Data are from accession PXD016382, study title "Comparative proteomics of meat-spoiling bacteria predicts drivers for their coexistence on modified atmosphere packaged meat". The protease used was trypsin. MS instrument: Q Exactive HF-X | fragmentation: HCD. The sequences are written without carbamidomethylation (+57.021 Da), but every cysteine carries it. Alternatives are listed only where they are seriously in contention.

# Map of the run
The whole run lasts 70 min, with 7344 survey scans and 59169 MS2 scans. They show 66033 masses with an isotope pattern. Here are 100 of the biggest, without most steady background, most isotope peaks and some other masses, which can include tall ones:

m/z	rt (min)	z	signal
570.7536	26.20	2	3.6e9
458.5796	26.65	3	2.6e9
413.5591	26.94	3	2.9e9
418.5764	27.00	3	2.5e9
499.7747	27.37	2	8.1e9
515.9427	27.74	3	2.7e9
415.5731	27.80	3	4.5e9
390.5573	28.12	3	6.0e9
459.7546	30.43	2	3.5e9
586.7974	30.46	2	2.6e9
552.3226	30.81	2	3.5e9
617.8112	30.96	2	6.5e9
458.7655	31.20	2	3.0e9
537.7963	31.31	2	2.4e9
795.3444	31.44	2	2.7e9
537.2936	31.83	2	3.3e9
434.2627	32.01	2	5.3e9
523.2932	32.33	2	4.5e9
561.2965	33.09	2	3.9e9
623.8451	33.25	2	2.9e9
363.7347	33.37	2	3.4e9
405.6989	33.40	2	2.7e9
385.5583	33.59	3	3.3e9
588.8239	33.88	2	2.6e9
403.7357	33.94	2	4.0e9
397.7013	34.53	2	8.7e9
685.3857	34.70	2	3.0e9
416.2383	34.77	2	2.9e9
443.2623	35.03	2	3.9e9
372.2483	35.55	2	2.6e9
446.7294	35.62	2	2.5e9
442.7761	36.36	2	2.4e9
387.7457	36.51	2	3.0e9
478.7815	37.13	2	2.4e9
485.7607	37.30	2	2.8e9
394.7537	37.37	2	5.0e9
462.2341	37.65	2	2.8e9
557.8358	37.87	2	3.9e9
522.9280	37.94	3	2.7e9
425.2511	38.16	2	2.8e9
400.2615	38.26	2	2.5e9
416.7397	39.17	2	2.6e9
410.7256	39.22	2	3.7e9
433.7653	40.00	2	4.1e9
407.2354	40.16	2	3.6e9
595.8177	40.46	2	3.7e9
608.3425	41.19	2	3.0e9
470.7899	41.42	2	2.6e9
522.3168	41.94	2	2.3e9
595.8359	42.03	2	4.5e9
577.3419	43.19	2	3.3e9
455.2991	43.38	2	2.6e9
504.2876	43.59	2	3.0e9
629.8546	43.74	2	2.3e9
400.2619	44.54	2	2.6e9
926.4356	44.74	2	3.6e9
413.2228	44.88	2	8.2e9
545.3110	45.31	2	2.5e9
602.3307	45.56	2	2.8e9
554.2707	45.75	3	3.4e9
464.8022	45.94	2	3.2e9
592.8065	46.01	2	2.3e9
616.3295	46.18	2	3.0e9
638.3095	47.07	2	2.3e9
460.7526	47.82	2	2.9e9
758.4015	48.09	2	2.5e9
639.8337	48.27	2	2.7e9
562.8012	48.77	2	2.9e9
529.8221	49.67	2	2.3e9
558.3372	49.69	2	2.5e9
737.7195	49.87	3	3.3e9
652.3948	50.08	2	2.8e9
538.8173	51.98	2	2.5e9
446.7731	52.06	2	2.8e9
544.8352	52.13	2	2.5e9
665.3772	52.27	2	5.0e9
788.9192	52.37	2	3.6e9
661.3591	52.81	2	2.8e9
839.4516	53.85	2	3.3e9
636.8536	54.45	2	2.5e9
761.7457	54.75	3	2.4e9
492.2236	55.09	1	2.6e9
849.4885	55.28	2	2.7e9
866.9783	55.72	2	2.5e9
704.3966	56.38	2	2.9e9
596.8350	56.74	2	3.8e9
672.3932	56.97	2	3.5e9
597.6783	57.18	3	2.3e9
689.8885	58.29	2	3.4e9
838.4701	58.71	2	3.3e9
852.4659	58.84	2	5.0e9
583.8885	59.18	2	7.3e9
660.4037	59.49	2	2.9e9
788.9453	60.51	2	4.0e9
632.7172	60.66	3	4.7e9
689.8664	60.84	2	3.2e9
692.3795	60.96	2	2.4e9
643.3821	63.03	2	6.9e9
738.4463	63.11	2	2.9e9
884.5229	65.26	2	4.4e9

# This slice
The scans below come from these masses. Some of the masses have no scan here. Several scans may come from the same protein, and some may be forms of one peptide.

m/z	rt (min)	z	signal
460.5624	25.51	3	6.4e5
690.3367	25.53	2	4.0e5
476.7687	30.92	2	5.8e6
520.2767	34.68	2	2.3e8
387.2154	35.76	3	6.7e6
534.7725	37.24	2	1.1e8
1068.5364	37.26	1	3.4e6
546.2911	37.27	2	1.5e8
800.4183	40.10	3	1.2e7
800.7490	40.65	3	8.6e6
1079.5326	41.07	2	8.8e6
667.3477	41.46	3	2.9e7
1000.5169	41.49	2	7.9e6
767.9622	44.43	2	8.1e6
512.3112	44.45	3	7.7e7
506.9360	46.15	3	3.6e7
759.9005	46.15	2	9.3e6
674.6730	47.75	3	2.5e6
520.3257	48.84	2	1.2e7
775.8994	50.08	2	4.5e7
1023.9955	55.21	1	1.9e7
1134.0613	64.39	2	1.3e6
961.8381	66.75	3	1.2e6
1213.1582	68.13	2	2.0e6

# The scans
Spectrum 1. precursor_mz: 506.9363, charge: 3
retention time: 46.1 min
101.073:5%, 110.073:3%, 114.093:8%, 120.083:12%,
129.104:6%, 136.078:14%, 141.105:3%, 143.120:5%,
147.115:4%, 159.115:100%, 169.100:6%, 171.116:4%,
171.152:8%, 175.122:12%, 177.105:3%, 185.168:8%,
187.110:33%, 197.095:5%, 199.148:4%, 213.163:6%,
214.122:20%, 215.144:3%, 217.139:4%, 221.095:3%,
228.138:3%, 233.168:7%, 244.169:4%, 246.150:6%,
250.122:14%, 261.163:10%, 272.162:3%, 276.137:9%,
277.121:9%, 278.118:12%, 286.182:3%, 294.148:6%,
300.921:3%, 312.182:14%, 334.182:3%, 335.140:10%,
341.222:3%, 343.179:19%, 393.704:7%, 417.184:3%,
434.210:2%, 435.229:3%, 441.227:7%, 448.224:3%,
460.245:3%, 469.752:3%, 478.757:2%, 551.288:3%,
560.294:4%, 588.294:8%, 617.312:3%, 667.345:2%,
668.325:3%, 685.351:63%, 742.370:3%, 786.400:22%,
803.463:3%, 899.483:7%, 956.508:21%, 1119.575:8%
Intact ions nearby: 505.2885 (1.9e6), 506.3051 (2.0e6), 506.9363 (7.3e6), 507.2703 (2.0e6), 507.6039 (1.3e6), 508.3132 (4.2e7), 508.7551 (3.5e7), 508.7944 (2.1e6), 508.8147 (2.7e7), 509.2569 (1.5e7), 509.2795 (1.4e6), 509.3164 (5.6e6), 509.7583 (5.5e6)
Fragment assignments: a2 159.12 | y5 685.35 | b2 187.11 | y6 786.40 | y8 956.51 | internal-VN 214.12 | y5 2+ 343.18 | imm(Y) 136.08 | internal-NY-CO 250.12 | y2 312.18 | imm(F) 120.08 | y1 175.12 | internal-NY 278.12 | internal-NYG 335.14 | internal-FE 277.12 | internal-VV-CO 171.15 | y4 588.29 | y9 1119.58 | y6 2+ 393.70 | y7 899.48 | y3 441.23 | b2-H2O 169.10 | internal-GL-CO 143.12 | y9 2+ 560.29 | internal-GL 171.12 | internal-VV 199.15 | internal-YGLT 435.23 | internal-LT 215.14 | internal-YG 221.10 | internal-YGL 334.18 | internal-GLT 272.16 | y10 2+ 617.31 | y5-NH3 668.33 | y8-H2O 2+ 469.75 | imm(H) 110.07 | b3 286.18 | internal-NYGL 448.22 | y9-H2O 2+ 551.29 | y8 2+ 478.76 | internal-VNYG 434.21 | y5-H2O 667.35
Candidate sequences:
  SVVNYGLTPFEHR (99%)
Protein: DeoR/GlpR transcriptional regulator (iolR, A0A1D2KT05)

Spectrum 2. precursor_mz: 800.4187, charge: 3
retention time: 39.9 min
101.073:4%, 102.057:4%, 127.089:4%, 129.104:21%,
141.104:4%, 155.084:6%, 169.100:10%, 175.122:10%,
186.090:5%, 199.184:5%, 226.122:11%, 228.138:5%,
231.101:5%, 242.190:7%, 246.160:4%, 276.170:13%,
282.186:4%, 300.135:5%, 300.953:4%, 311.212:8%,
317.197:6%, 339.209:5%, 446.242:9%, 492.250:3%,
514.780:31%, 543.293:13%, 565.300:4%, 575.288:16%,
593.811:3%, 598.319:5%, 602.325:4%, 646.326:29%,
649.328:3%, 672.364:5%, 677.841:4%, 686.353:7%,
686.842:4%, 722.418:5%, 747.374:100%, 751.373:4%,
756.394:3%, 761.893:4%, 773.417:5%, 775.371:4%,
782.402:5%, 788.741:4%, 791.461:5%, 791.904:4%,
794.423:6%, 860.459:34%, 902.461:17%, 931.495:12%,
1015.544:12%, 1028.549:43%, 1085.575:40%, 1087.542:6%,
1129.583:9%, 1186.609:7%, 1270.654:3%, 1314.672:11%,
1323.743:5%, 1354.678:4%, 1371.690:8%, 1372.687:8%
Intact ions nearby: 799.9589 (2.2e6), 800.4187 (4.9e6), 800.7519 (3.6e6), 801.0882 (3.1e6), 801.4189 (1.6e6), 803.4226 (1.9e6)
Fragment assignments: y7 747.37 | y10 1028.55 | y11 1085.58 | y8 860.46 | y10 2+ 514.78 | y6 646.33 | b8 902.46 | y5 575.29 | y11 2+ 543.29 | y9 931.50 | b9 1015.54 | b12 1314.67 | internal-GPA 226.12 | internal-PA 169.10 | y1 175.12 | b10 1129.58 | y4 446.24 | b13 13C 1372.69 | b13 1371.69 | b11 1186.61 | b13 2+ 686.35 | b2 242.19 | internal-GP 155.08 | y3 317.20 | precursor-H2O 3+ 794.42 | internal-TE 231.10 | internal-NGQ 300.14 | b6 672.36 | internal-GPAI 339.21 | internal-IN 228.14 | b7 773.42 | y12-H2O 2+ 598.32 | internal-GQ 186.09 | b13-NH3 1354.68 | imm(Q) 101.07 | b13-NH3 2+ 677.84 | y2 246.16 | internal-PAI 282.19 | imm(E) 102.06 | b15-NH3 2+ 761.89 | b10 2+ 565.30 | internal-PA-CO 141.10 | internal-GP-CO 127.09 | y13 1270.65 | b11 2+ 593.81 | b12-NH3 2+ 649.33 | b7-NH3 756.39
Candidate sequences:
  LKATEETEINGQGPAITAEEAAR (98%)
Protein: Tagatose-6-phosphate kinase (pfkB, A0A1D2KNP4)

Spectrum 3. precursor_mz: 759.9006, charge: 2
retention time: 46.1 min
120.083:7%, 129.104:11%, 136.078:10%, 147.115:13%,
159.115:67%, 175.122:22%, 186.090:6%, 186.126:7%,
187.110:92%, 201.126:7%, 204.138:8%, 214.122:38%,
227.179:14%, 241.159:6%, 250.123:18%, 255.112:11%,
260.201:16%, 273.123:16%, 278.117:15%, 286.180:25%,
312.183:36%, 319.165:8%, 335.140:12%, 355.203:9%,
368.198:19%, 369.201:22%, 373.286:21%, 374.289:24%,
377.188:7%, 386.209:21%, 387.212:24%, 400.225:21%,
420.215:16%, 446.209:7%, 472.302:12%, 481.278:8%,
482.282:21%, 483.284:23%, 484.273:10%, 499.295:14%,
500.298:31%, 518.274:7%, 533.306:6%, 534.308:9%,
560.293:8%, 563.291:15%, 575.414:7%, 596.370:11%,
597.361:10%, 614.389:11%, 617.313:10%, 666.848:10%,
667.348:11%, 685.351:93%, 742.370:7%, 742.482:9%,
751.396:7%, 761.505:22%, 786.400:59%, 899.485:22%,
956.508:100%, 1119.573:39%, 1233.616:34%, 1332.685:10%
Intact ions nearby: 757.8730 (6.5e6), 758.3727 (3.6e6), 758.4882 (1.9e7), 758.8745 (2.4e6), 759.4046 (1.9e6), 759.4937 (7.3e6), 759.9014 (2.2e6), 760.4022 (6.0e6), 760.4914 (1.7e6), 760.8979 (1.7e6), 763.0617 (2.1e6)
Same neutral mass as scan 1, at another charge and at about the same time. Shared peaks include that scan's y2, y5, y6, y7, y8, y9, y9 2+ and y10 2+.
Fragment assignments: y8 956.51 | y5 685.35 | b2 187.11 | a2 159.12 | y6 786.40 | y9 1119.57 | internal-VN 214.12 | y2 312.18 | y10 1233.62 | b3 286.18 | y1 175.12 | y7 899.49 | b4 400.23 | internal-NY-CO 250.12 | b5 563.29 | internal-NY 278.12 | internal-NYG 335.14 | y11 2+ 13C 667.35 | imm(Y) 136.08 | y10 2+ 617.31 | y11 1332.69 | y11 2+ 666.85 | y9 2+ 560.29 | internal-VN-CO 186.13 | imm(F) 120.08 | internal-VNY 377.19
Candidate sequences:
  SVVNYGLTPFEHR (99%)
Protein: DeoR/GlpR transcriptional regulator (iolR, A0A1D2KT05)

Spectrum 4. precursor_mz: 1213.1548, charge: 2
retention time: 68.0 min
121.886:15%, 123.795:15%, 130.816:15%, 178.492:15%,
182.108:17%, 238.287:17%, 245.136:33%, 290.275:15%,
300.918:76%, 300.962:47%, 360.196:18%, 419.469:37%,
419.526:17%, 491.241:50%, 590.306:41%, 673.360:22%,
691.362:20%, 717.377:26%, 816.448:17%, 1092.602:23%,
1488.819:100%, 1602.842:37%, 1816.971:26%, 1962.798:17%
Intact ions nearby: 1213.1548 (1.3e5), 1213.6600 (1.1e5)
Fragment assignments: y13 1488.82 | b4-H2O 491.24 | b5-H2O 590.31 | y14 1602.84 | b2 245.14 | y16 1816.97 | y6 717.38 | y9 1092.60 | internal-PAIDYI 673.36 | b6-H2O 691.36 | y7 816.45
Candidate sequences:
  MIYTVTLNPAIDYIVEVNDLK as its M+1 isotope (90%)
Protein: Tagatose-6-phosphate kinase (pfkB, A0A1D2KNP4)

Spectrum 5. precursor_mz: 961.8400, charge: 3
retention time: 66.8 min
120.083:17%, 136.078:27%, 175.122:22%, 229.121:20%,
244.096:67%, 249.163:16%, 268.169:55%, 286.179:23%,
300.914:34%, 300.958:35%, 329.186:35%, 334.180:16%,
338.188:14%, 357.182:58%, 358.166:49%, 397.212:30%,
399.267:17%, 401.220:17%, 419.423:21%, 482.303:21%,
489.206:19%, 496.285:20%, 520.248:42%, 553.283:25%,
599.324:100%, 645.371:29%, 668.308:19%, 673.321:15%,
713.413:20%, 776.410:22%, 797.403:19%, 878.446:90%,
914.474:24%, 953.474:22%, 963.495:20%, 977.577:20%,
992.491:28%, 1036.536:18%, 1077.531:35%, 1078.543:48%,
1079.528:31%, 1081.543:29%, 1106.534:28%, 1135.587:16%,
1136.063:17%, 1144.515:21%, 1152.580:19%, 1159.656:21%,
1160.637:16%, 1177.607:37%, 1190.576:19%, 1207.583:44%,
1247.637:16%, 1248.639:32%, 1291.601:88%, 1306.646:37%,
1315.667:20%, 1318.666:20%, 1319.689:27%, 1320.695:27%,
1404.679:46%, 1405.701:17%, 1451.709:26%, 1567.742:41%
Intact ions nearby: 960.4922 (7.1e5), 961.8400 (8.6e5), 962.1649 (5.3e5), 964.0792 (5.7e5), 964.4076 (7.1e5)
Fragment assignments: y7 878.45 | b3-H2O 268.17 | y10 1207.58 | y11 1306.65 | internal-PLAD 397.21 | b6-H2O 645.37 | y8 992.49 | y9 1106.53 | imm(Y) 136.08 | y4 553.28 | b3 286.18 | b7-H2O 776.41 | y1 175.12 | b5-H2O 482.30 | internal-PLADV 496.29 | y5 668.31 | y10-NH3 1190.58 | y14 2+ 797.40 | y19-NH3 2+ 1036.54 | y12 1405.70 | b4 399.27 | y2 338.19
Candidate sequences:
  ATLLTYMPLADVSTVVTNNPIDNTYR as its M+1 isotope (99%)
Protein: DeoR/GlpR transcriptional regulator (iolR, A0A1D2KT05)

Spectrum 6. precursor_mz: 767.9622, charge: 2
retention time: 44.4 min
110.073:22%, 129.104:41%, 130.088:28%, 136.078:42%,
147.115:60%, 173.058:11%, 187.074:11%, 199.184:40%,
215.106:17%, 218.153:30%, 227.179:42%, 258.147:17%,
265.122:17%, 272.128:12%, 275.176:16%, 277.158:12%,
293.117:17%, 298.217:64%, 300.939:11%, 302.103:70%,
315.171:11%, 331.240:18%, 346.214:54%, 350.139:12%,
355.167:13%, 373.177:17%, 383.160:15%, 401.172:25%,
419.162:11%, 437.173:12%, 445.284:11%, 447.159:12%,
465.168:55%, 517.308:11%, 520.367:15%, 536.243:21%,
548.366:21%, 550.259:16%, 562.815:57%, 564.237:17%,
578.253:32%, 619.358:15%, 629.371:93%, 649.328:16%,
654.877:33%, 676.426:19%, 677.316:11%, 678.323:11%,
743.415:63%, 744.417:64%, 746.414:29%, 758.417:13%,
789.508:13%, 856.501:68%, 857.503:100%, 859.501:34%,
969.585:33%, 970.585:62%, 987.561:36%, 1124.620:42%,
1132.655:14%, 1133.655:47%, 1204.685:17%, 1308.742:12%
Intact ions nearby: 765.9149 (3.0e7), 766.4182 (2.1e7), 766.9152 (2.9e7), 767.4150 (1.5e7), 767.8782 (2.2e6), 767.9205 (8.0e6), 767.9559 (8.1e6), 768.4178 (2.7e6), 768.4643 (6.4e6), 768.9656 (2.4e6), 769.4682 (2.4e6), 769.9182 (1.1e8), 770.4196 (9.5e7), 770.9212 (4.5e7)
Fragment assignments: b3 298.22 | y1 147.12 | y10 2+ 562.82 | b2 227.18 | y10 1124.62 | y1-H2O 129.10 | a2 199.18 | y9 987.56 | y8 859.50 | y12 2+ 654.88 | y2 218.15 | y7 746.41 | y1-NH3 130.09 | imm(H) 110.07 | b5 548.37 | b6 676.43 | y3 331.24 | b11 1204.69 | a5 520.37 | y11 2+ 619.36 | b7 789.51 | y12 1308.74 | y5 517.31
Candidate sequences:
  LIALHQITQGELAK (99%)
Protein: DNA-binding protein Spo0J-like (noc, A0A1D2JYU8)

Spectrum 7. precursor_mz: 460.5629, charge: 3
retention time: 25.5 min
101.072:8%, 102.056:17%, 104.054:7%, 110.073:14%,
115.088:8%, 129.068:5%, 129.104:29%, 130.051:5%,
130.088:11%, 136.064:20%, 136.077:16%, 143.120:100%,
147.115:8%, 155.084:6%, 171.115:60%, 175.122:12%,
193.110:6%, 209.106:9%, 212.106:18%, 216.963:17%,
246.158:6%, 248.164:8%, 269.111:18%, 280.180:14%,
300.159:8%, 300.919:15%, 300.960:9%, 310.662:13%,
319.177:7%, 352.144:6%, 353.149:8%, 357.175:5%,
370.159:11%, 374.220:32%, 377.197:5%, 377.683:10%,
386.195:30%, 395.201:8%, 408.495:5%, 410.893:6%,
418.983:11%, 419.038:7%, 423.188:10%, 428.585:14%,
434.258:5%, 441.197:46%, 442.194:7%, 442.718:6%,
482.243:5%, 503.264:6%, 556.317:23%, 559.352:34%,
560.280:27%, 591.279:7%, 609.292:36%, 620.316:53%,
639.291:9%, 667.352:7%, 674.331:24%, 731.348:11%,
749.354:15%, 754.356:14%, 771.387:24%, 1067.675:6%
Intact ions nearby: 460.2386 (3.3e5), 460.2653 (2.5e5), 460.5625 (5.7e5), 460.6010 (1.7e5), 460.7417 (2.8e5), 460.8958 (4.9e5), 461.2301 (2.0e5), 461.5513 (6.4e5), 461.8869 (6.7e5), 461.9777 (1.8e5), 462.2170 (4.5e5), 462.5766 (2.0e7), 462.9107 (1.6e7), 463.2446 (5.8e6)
Fragment assignments: b4 441.20 | b6 609.29 | y4 374.22 | y8 2+ 386.20 | y6 560.28 | y7 674.33 | y8 771.39 | b2 269.11 | imm(E) 102.06 | y8-NH3 754.36 | imm(H) 110.07 | y1 175.12 | b3 370.16 | y8-NH3 2+ 377.68 | b4-H2O 423.19 | b6-H2O 591.28 | imm(M) 104.05 | y5 503.26 | y2 246.16 | b3-H2O 352.14 | y8-H2O 2+ 377.20
Candidate sequences:
  HMTAPAPNGEGAAR (99%)
Protein: 3-oxoacyl-[acyl-carrier-protein] synthase 2 (fabF, A0A1D2KUI8)

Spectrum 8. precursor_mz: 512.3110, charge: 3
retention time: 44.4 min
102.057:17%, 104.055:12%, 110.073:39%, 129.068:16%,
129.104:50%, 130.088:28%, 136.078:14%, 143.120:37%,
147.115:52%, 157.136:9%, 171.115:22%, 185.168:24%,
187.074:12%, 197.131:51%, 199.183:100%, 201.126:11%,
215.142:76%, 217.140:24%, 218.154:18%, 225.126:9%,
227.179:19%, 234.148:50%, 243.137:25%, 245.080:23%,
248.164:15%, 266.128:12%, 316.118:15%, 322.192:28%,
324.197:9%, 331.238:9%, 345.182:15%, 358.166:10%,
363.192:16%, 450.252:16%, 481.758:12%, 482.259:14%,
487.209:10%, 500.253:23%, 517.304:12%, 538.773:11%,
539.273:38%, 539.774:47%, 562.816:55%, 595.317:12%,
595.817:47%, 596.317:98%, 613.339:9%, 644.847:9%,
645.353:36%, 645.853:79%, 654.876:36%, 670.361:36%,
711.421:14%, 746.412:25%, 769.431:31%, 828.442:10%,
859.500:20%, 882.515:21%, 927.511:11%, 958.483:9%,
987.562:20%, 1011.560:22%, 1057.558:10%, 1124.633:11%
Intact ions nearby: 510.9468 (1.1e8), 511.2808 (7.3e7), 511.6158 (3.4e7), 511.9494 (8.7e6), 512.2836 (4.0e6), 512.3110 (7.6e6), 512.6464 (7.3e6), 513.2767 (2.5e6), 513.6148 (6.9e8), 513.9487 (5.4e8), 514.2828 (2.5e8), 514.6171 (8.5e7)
Same neutral mass as scan 6, in a different charge state and at about the same time. The peaks in common include that scan's y3, y5, y7, y8, y9, y10, y10 2+ and y12 2+.
Fragment assignments: a2 199.18 | y10 2+ 562.82 | y1 147.12 | y1-H2O 129.10 | imm(H) 110.07 | y12 2+ 654.88 | internal-ALH 322.19 | y1-NH3 130.09 | y7 746.41 | y9 987.56 | y8 859.50 | b2 227.18 | y2 218.15 | imm(E) 102.06 | internal-ALHQ 450.25 | y13 2+ 711.42 | y5 517.30 | y2-NH3 201.13 | y10 1124.63 | y3 331.24
Candidate sequences:
  LIALHQITQGELAK (99%)
Protein: DNA-binding protein Spo0J-like (noc, A0A1D2JYU8)

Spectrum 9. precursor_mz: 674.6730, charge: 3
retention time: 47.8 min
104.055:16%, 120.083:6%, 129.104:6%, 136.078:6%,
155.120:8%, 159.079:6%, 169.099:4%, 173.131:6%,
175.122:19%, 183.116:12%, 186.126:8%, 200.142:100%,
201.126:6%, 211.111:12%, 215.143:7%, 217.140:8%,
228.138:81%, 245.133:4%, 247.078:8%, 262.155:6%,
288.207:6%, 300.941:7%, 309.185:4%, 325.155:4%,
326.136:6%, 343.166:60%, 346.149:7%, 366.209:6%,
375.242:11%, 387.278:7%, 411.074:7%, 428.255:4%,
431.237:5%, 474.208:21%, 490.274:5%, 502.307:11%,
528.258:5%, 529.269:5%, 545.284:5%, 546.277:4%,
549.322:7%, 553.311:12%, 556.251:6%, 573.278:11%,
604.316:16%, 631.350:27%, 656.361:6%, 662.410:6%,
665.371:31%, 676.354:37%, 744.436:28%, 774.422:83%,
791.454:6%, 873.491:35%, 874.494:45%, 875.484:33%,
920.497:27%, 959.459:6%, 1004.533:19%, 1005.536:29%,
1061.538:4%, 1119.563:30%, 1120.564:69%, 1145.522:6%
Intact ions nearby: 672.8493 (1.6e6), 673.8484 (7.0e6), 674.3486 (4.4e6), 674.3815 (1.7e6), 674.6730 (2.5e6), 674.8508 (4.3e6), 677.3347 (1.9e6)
Fragment assignments: no assignments
Candidate sequences: unknown

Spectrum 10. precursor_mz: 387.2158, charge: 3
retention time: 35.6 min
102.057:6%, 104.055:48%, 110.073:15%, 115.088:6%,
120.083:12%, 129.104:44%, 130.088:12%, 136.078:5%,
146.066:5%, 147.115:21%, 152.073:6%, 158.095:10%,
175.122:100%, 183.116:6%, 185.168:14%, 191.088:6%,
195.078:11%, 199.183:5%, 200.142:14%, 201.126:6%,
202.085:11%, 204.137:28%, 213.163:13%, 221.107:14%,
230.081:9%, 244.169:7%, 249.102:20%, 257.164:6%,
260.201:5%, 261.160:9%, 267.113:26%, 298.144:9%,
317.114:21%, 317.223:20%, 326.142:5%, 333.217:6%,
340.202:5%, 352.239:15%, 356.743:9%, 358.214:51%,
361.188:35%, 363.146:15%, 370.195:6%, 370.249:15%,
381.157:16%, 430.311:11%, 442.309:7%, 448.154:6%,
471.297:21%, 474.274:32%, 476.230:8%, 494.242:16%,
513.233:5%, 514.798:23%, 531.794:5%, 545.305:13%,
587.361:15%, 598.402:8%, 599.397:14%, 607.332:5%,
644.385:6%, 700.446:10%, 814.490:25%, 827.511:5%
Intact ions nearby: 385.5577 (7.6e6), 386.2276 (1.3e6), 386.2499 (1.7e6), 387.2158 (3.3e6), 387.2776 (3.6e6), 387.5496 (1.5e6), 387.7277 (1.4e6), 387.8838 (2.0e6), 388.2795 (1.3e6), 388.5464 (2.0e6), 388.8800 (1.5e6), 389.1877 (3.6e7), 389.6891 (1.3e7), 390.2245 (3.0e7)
Fragment assignments: y4 358.21 | imm(M) 104.06 | y1-H2O 129.10 | y2 204.14 | y10 2+ 514.80 | y1 147.12 | y5 471.30 | internal-SND 317.11 | y6 599.40 | y1-NH3 130.09 | y3 261.16 | y7 2+ 356.74 | b4 448.15 | a2 191.09 | y4-H2O 340.20 | y8 827.51
Candidate sequences:
  MSNDIKLPGGK (99%)
Protein: Tagatose-6-phosphate kinase (pfkB, A0A1D2KNP4)

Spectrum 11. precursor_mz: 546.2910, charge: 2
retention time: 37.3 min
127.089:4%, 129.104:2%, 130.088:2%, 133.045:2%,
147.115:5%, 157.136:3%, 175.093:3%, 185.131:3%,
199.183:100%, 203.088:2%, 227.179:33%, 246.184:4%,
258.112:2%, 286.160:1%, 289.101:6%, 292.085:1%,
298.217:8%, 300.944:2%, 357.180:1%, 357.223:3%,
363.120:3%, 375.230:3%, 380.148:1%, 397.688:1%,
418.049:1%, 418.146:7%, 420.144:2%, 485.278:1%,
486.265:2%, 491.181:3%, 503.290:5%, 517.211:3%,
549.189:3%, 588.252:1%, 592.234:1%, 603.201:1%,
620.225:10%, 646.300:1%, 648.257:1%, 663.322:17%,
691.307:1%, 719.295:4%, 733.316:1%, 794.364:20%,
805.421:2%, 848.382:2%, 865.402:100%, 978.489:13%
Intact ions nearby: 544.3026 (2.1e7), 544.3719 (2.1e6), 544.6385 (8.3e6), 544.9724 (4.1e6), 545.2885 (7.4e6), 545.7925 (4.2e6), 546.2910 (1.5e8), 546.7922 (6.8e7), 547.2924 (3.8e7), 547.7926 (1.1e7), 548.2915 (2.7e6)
Fragment assignments: y7 865.40 | a2 199.18 | b2 227.18 | y6 794.36 | y5 663.32 | y8 978.49 | b3 298.22 | internal-CQE 418.15 | internal-CQ 289.10 | y4 503.29 | y1 147.12 | y2 246.18 | internal-CQEV 517.21 | y3 375.23 | internal-IA 185.13 | internal-MCQE 549.19 | internal-AMC 363.12 | internal-AM-CO 175.09 | internal-AMCQ 491.18 | internal-IA-CO 157.14 | internal-QE 258.11 | imm(C(cam)) 133.05 | internal-AM 203.09 | y1-H2O 129.10 | y4-NH3 486.27 | internal-MCQ 420.14 | y1-NH3 130.09 | y7-NH3 848.38 | y6 2+ 397.69 | internal-QEV 357.18 | y4-H2O 485.28 | y5-NH3 646.30 | internal-MC 292.09
Candidate sequences:
  IIAMCQEVK (99%)
Protein: Tagatose-6-phosphate kinase (pfkB, A0A1D2KNP4)

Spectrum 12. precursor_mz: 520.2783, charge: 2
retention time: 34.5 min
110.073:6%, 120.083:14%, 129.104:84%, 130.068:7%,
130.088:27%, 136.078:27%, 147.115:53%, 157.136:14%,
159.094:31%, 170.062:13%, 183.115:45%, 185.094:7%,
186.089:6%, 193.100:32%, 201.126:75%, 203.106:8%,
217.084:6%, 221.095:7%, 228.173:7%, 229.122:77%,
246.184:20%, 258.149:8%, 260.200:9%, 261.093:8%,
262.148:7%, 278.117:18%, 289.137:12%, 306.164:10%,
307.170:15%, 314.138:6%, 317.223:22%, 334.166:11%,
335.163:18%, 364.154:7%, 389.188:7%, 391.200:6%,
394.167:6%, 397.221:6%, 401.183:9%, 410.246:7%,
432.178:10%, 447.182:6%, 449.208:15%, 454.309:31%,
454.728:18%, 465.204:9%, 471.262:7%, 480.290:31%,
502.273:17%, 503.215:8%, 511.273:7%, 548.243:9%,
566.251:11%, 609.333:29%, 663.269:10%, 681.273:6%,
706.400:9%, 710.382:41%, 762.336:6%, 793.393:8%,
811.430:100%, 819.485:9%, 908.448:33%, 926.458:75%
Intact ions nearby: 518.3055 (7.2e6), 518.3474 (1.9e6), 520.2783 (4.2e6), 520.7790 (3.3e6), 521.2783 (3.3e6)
Fragment assignments: y7 811.43 | y1-H2O 129.10 | b2 229.12 | a2 201.13 | y8 926.46 | y1 147.12 | y6 710.38 | y8-H2O 908.45 | y4 480.29 | y5 609.33 | y1-NH3 130.09 | imm(Y) 136.08 | y3 317.22 | y2 246.18 | y8-H2O 2+ 454.73 | internal-TEYA 465.20 | internal-TT 203.11 | precursor-H2O 2+ 511.27 | internal-TT-H2O 185.09 | internal-EYA 364.15 | y2-H2O 228.17 | internal-DT 217.08 | internal-DTTE 447.18 | internal-TEY 394.17
Candidate sequences:
  LDTTEYAVK (99%)
Protein: 3-oxoacyl-[acyl-carrier-protein] synthase 2 (fabF, A0A1D2KUI8)

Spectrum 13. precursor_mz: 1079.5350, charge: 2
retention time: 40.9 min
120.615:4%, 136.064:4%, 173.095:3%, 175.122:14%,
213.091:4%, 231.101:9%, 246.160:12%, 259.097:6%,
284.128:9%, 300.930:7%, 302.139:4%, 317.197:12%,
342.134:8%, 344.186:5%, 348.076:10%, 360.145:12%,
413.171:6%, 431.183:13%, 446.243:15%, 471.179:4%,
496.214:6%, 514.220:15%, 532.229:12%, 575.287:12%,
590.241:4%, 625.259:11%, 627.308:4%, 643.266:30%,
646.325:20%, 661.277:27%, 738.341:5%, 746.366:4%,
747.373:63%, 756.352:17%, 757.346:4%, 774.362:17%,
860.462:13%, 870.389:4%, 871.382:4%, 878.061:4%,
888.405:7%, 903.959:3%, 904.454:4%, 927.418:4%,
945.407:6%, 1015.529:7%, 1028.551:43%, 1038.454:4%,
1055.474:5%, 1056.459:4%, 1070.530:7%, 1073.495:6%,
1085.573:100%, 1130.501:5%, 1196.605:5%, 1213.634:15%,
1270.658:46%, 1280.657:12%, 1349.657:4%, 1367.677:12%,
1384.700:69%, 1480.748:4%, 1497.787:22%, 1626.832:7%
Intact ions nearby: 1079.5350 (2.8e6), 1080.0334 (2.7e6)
Compared with scan 2, the neutral mass is about 241.18 Da lighter. Recurring here: that scan's y4, y5, y6, y7, y8, y10, y11 and y13. Shifted by that mass: scan 2's b6 to 431.18 (b4 here), b7 to 532.23 (b5 here), b8 to 661.28 (b6 here), b9 to 774.36 (b7 here), b10 to 888.41 (b8 here).
Fragment assignments: y11 1085.57 | y14 1384.70 | y7 747.37 | y13 1270.66 | y10 1028.55 | b6-H2O 643.27 | b6 661.28 | y15 1497.79 | y6 646.33 | b7-H2O 756.35 | b7 774.36 | y4 446.24 | b5-H2O 514.22 | y12 1213.63 | y1 175.12 | y8 860.46 | b4 431.18 | y5 575.29 | y3 317.20 | y2 246.16 | internal-TEE 360.15 | b5 532.23 | y14-NH3 1367.68 | b3-H2O 284.13 | internal-TE 231.10 | internal-TEE-H2O 342.13 | precursor-H2O 2+ 1070.53 | b8 888.41 | y16 1626.83 | b10 1073.50 | internal-EE 259.10 | b4-H2O 413.17 | b10-H2O 1055.47 | internal-TEI 344.19 | y12-NH3 1196.61 | b8-NH3 871.38 | y15-NH3 1480.75 | b10-NH3 1056.46 | b8-H2O 870.39 | b3 302.14 | a7 746.37 | b9-H2O 927.42 | internal-TE-H2O 213.09 | b2 173.10
Candidate sequences:
  ATEETEINGQGPAITAEEAAR (99%)
Protein: Tagatose-6-phosphate kinase (pfkB, A0A1D2KNP4)

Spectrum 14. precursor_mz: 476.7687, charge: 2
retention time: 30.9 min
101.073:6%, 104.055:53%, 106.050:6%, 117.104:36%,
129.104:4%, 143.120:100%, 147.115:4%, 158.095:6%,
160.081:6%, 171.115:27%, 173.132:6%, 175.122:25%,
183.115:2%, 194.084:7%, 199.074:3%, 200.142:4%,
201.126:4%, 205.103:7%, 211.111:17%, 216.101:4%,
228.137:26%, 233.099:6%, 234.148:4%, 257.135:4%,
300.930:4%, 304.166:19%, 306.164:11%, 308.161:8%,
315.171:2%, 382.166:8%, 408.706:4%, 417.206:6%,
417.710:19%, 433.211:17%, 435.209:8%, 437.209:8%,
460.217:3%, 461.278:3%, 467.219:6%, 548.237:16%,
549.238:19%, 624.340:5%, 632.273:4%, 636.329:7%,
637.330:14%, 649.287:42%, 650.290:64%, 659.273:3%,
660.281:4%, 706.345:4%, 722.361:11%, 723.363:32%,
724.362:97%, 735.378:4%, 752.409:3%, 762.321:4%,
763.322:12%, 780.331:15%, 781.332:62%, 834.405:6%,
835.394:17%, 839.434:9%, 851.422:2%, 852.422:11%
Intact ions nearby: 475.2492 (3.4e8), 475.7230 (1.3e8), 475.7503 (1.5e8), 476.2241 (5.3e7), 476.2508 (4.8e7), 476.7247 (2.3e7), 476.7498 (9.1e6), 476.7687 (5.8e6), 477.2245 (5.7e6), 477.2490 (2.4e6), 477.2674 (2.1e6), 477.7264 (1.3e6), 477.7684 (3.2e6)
Fragment assignments: y5-NH3 2+ 304.17 | y7 839.43 | a2 173.13 | imm(Q) 101.07 | y5 624.34 | y1 147.12 | y1-H2O 129.10 | b2 201.13 | y2 234.15 | y6-NH3 735.38 | y6 752.41 | y4 461.28 | b2-H2O 183.12
Candidate sequences:
  LSQYNISK (90%)
Protein: DeoR/GlpR transcriptional regulator (iolR, A0A1D2KT05)

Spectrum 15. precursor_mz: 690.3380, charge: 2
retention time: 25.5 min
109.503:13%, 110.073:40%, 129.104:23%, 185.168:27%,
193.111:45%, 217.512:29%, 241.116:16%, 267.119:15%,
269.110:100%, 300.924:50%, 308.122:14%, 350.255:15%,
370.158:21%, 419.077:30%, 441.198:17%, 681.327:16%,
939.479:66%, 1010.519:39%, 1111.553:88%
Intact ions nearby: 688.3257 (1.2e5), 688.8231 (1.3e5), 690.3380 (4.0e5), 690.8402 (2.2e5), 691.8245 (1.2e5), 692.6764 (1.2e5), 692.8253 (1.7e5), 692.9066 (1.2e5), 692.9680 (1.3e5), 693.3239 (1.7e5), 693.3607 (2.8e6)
Same neutral mass as scan 7, in a different charge state and at about the same time. Recurring here: scan 7's b2, b3 and b4.
Fragment assignments: b2 269.11 | y12 1111.55 | y10 939.48 | imm(H) 110.07 | y11 1010.52 | b3 370.16 | b4 441.20 | precursor-H2O 2+ 681.33 | a2 241.12
Candidate sequences:
  HMTAPAPNGEGAAR (60%)
Protein: 3-oxoacyl-[acyl-carrier-protein] synthase 2 (fabF, A0A1D2KUI8), if the peptide is right

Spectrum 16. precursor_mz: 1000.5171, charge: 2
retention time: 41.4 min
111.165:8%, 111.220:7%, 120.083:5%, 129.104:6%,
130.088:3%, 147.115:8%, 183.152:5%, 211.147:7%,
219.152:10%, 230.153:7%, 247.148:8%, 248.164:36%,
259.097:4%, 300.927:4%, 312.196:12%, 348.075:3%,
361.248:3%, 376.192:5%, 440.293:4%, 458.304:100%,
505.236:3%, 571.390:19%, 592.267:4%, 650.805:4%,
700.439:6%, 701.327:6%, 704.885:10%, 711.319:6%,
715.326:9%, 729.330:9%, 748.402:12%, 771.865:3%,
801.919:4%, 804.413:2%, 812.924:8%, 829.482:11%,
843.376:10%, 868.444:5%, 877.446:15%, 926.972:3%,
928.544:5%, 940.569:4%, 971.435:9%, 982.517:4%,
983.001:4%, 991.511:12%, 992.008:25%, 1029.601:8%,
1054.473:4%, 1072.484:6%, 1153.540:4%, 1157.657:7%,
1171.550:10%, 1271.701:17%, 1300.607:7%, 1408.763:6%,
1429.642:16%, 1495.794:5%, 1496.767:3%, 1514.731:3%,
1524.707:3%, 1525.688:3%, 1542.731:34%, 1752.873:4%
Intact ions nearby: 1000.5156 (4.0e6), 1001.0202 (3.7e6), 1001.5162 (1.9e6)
Fragment assignments: y4 458.30 | y2 248.16 | b13 1542.73 | precursor-NH3 2+ 992.01 | y5 571.39 | y11 1271.70 | b12 1429.64 | y15 2+ 877.45 | precursor-H2O 2+ 991.51 | internal-PIT 312.20 | y13 2+ 748.40 | y7 829.48 | y12 2+ 704.89 | b10 1171.55 | b7 843.38 | a2 219.15 | b12 2+ 715.33 | b6 729.33 | b8 971.44 | y9 1029.60 | b2 247.15 | y14 2+ 812.92 | y1 147.12 | y2-H2O 230.15 | y10 1157.66 | b11 1300.61 | internal-LP 211.15 | b9 1072.48 | y12 1408.76 | y1-H2O 129.10 | b6-H2O 711.32 | y6 700.44 | internal-LP-CO 183.15 | y8 928.54 | y13 1495.79 | b3 376.19 | imm(F) 120.08 | y15-H2O 2+ 868.44 | internal-EE 259.10 | y4-H2O 440.29 | b15 1752.87 | b9-H2O 1054.47 | b11 2+ 650.81 | b10-H2O 1153.54 | b5 592.27 | b4 505.24 | a13 1514.73 | y1-NH3 130.09 | y16 2+ 926.97 | b13 2+ 771.87 | y3 361.25 | b13-H2O 1524.71 | y14-NH3 2+ 804.41
Candidate sequences:
  FVEESHNQTVEELPITK (99%)
Protein: DNA-binding protein Spo0J-like (noc, A0A1D2JYU8)

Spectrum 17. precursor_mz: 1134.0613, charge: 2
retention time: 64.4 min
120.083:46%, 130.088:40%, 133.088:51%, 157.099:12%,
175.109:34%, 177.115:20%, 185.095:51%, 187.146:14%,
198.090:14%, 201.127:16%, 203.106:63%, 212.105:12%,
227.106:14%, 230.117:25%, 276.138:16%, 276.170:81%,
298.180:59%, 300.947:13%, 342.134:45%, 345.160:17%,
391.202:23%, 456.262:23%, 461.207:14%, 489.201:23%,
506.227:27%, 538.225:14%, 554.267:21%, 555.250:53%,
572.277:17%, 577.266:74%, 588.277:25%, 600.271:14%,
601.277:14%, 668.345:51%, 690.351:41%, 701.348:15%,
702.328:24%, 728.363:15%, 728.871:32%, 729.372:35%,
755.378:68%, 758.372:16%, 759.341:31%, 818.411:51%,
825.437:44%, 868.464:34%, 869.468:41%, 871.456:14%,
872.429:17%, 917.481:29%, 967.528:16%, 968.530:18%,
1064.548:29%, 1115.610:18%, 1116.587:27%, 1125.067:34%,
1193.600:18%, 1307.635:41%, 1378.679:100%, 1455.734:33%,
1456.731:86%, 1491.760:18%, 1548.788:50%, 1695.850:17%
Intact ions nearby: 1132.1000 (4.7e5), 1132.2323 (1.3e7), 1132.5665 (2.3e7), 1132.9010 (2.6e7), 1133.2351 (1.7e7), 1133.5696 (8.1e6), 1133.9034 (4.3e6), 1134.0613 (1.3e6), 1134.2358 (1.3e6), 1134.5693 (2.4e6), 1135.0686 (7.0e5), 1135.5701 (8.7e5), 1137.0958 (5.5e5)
Fragment assignments: y12 1378.68 | y2 276.17 | y5 577.27 | b5-NH3 555.25 | y7 818.41 | y14 1548.79 | imm(F) 120.08 | y6 690.35 | y11 1307.64 | precursor-H2O 2+ 1125.07 | b7-NH3 759.34 | y8 917.48 | y9 1064.55 | y4 506.23 | b2 230.12 | y4-NH3 489.20 | y3 391.20 | b5-H2O 554.27 | y10 1193.60 | y13 1491.76 | y15 1695.85 | b8-NH3 872.43 | b5 572.28 | b2-H2O 212.11
Candidate sequences:
  QTLNDFGIANEFVQIADDTR (90%)
Protein: Tagatose-6-phosphate kinase (pfkB, A0A1D2KNP4)

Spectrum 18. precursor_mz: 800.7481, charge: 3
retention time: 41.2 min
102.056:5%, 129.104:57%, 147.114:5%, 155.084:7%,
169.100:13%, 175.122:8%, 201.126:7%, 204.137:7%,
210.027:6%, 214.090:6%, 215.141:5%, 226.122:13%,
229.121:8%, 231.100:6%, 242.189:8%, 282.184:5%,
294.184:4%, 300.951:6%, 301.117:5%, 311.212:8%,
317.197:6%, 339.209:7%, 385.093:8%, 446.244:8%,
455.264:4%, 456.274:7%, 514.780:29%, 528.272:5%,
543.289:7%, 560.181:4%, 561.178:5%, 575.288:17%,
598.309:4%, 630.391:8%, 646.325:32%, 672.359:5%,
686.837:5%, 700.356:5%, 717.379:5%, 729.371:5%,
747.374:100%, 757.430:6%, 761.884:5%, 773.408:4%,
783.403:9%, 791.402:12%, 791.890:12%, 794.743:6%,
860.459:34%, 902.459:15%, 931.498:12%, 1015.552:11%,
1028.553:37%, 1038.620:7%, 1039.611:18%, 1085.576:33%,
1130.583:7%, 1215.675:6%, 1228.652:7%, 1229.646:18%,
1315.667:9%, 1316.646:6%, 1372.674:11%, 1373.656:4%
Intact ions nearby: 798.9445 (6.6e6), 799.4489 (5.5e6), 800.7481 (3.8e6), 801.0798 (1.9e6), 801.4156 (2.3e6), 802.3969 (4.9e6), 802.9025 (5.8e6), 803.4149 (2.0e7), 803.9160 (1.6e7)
Compared with scan 2, the neutral mass is about 0.99 Da heavier. Recurring here: that scan's y6, y7, y8, y9, y10, y10 2+, y11 and y11 2+. Shifted by that mass, divided by the ion's charge: that scan's b10 to 1130.58, b12 to 1315.67, b13 to 1372.67, b13 2+ to 686.84.
Fragment assignments: y7 747.37 | y10 1028.55 | y8 860.46 | y11 1085.58 | y6 646.33 | y10 2+ 514.78 | y5 575.29 | b8 902.46 | internal-PA 169.10 | internal-GPA 226.12 | y9 931.50 | b13 1372.67 | b9 1015.55 | b12 1315.67 | b2 242.19 | y1 175.12 | internal-IN[Deamidated] 229.12 | y4 446.24 | internal-IN[Deamidated]-CO 201.13 | y11 2+ 543.29 | internal-GP 155.08 | b10 1130.58 | internal-GPAI 339.21 | internal-TE 231.10 | precursor-H2O 3+ 794.74 | y3 317.20 | internal-N[Deamidated]GQ 301.12 | b13 2+ 686.84 | b6 672.36 | b15-H2O 2+ 761.88 | internal-IT 215.14 | imm(E) 102.06 | internal-PAI 282.18 | y7-H2O 729.37 | y12-H2O 2+ 598.31 | b7 773.41
Candidate sequences:
  LKATEETEIN[Deamidated]GQGPAITAEEAAR (98%)
Protein: Tagatose-6-phosphate kinase (pfkB, A0A1D2KNP4)

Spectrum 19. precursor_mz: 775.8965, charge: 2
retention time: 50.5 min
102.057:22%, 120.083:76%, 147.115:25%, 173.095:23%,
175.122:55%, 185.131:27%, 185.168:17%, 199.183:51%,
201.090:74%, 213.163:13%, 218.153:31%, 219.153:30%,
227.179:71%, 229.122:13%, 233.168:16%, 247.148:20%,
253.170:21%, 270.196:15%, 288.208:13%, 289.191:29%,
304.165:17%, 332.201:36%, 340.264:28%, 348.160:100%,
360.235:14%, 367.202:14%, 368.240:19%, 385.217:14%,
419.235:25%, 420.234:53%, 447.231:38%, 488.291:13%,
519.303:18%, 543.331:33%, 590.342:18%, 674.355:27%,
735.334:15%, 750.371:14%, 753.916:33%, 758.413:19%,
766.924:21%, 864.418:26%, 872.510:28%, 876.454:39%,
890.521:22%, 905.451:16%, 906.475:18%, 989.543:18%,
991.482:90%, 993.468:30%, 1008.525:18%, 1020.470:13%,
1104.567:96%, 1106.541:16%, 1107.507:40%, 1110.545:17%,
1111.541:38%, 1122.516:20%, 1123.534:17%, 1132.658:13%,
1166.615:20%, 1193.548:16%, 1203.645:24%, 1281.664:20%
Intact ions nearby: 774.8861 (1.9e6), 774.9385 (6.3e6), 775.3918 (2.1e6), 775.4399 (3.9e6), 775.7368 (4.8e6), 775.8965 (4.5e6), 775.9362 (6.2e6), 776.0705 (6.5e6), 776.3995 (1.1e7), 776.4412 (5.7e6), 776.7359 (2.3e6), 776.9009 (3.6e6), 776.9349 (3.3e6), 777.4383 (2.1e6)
Fragment assignments: b3 348.16 | y10 1104.57 | y9 991.48 | imm(F) 120.08 | b2 201.09 | y1 175.12 | y8 876.45 | b4 447.23 | y6 674.36 | a4 419.24 | y11 1203.65 | a2 173.10 | imm(E) 102.06 | y2 304.17 | internal-FVI 360.24 | y4 488.29
Candidate sequences:
  AEFVIDTTGEALER (99%)
Protein: Tagatose-6-phosphate kinase (pfkB, A0A1D2KNP4)

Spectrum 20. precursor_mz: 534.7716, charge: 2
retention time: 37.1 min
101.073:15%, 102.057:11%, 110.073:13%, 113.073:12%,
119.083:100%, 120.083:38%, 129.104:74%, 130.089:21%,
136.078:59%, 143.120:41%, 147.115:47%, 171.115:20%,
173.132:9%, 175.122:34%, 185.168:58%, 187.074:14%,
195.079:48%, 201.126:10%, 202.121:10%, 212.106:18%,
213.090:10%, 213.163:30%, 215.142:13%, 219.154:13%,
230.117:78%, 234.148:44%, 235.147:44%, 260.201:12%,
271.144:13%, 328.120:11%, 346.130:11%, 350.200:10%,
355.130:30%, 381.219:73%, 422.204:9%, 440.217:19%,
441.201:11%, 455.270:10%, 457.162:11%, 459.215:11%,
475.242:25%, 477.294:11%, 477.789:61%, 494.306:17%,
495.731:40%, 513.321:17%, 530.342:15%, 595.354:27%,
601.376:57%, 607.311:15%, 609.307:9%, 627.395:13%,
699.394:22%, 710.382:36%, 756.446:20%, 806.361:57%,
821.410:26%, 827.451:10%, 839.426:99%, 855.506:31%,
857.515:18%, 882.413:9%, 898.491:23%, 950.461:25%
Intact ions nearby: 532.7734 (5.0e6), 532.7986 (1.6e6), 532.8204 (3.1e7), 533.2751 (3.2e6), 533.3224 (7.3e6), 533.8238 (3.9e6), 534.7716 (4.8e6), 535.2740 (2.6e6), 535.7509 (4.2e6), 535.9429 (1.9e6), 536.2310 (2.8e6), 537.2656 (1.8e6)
Fragment assignments: y7 839.43 | b2 230.12 | y1-H2O 129.10 | y3 381.22 | y1 147.12 | y2 234.15 | imm(F) 120.08 | y6 710.38 | y5 595.35 | y7-H2O 821.41 | y8-H2O 2+ 475.24 | y8-NH3 950.46 | y1-NH3 130.09 | b2-H2O 212.11 | y4 494.31 | imm(Q) 101.07 | b4-NH3 457.16 | imm(E) 102.06 | internal-EDTI 459.22 | internal-EDT 346.13 | internal-EDT-H2O 328.12 | a2 202.12 | b2-NH3 213.09
Candidate sequences:
  TQEDTIFSK (99%)
Protein: HIT family protein (hinT, A0A1D2KB85)
Further peaks fit a co-eluting peptide: AVAGAPFGPGPK, charge 2, m/z 534.80; its peaks: b2 171.12 | y5 455.27 | y7 699.39 | y9 827.45 | y10 898.49

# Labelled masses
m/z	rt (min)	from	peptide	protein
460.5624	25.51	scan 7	HMTAPAPNGEGAAR	fabF
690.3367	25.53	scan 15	HMTAPAPNGEGAAR (uncertain)	fabF, if the peptide is right
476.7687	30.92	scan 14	LSQYNISK	iolR
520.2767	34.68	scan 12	LDTTEYAVK	fabF
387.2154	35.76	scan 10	MSNDIKLPGGK	pfkB
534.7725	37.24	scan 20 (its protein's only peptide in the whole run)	TQEDTIFSK	hinT (rests on one peptide)
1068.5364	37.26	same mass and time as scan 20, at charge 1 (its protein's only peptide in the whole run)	TQEDTIFSK	hinT (rests on one peptide)
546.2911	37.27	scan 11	IIAMCQEVK	pfkB
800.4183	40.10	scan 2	LKATEETEINGQGPAITAEEAAR	pfkB
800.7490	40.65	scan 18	LKATEETEIN[Deamidated]GQGPAITAEEAAR	pfkB
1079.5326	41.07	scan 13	ATEETEINGQGPAITAEEAAR	pfkB
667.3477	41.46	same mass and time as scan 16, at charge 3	FVEESHNQTVEELPITK	noc
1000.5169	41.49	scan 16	FVEESHNQTVEELPITK	noc
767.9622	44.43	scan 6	LIALHQITQGELAK	noc
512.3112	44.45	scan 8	LIALHQITQGELAK	noc
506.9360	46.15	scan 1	SVVNYGLTPFEHR	iolR
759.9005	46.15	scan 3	SVVNYGLTPFEHR	iolR
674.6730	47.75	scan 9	not assigned	-
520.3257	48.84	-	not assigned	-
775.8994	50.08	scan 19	AEFVIDTTGEALER	pfkB
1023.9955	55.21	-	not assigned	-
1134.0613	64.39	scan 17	QTLNDFGIANEFVQIADDTR	pfkB
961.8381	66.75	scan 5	ATLLTYMPLADVSTVVTNNPIDNTYR as its M+1 isotope	iolR
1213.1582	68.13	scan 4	MIYTVTLNPAIDYIVEVNDLK as its M+1 isotope	pfkB

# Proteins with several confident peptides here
- Scans 1, 3, 5 and 14: 3 peptides of DeoR/GlpR transcriptional regulator (iolR, A0A1D2KT05). These scans cover residues 57-69, 159-166 and 213-238 of its 252 residues.
- Scans 2, 4, 10, 11, 13, 17, 18 and 19: 7 peptides of Tagatose-6-phosphate kinase (pfkB, A0A1D2KNP4). These scans cover residues 1-21, 28-38, 69-88, 93-115 and 147-169 of its 307 residues.
- Scans 6, 8 and 16: 2 peptides of DNA-binding protein Spo0J-like (noc, A0A1D2JYU8). These scans cover residues 22-38 and 139-152 of its 282 residues.
- Scans 7 and 12: 2 peptides of 3-oxoacyl-[acyl-carrier-protein] synthase 2 (fabF, A0A1D2KUI8). These scans cover residues 40-48 and 267-280 of its 412 residues. Scan 15 may belong here too.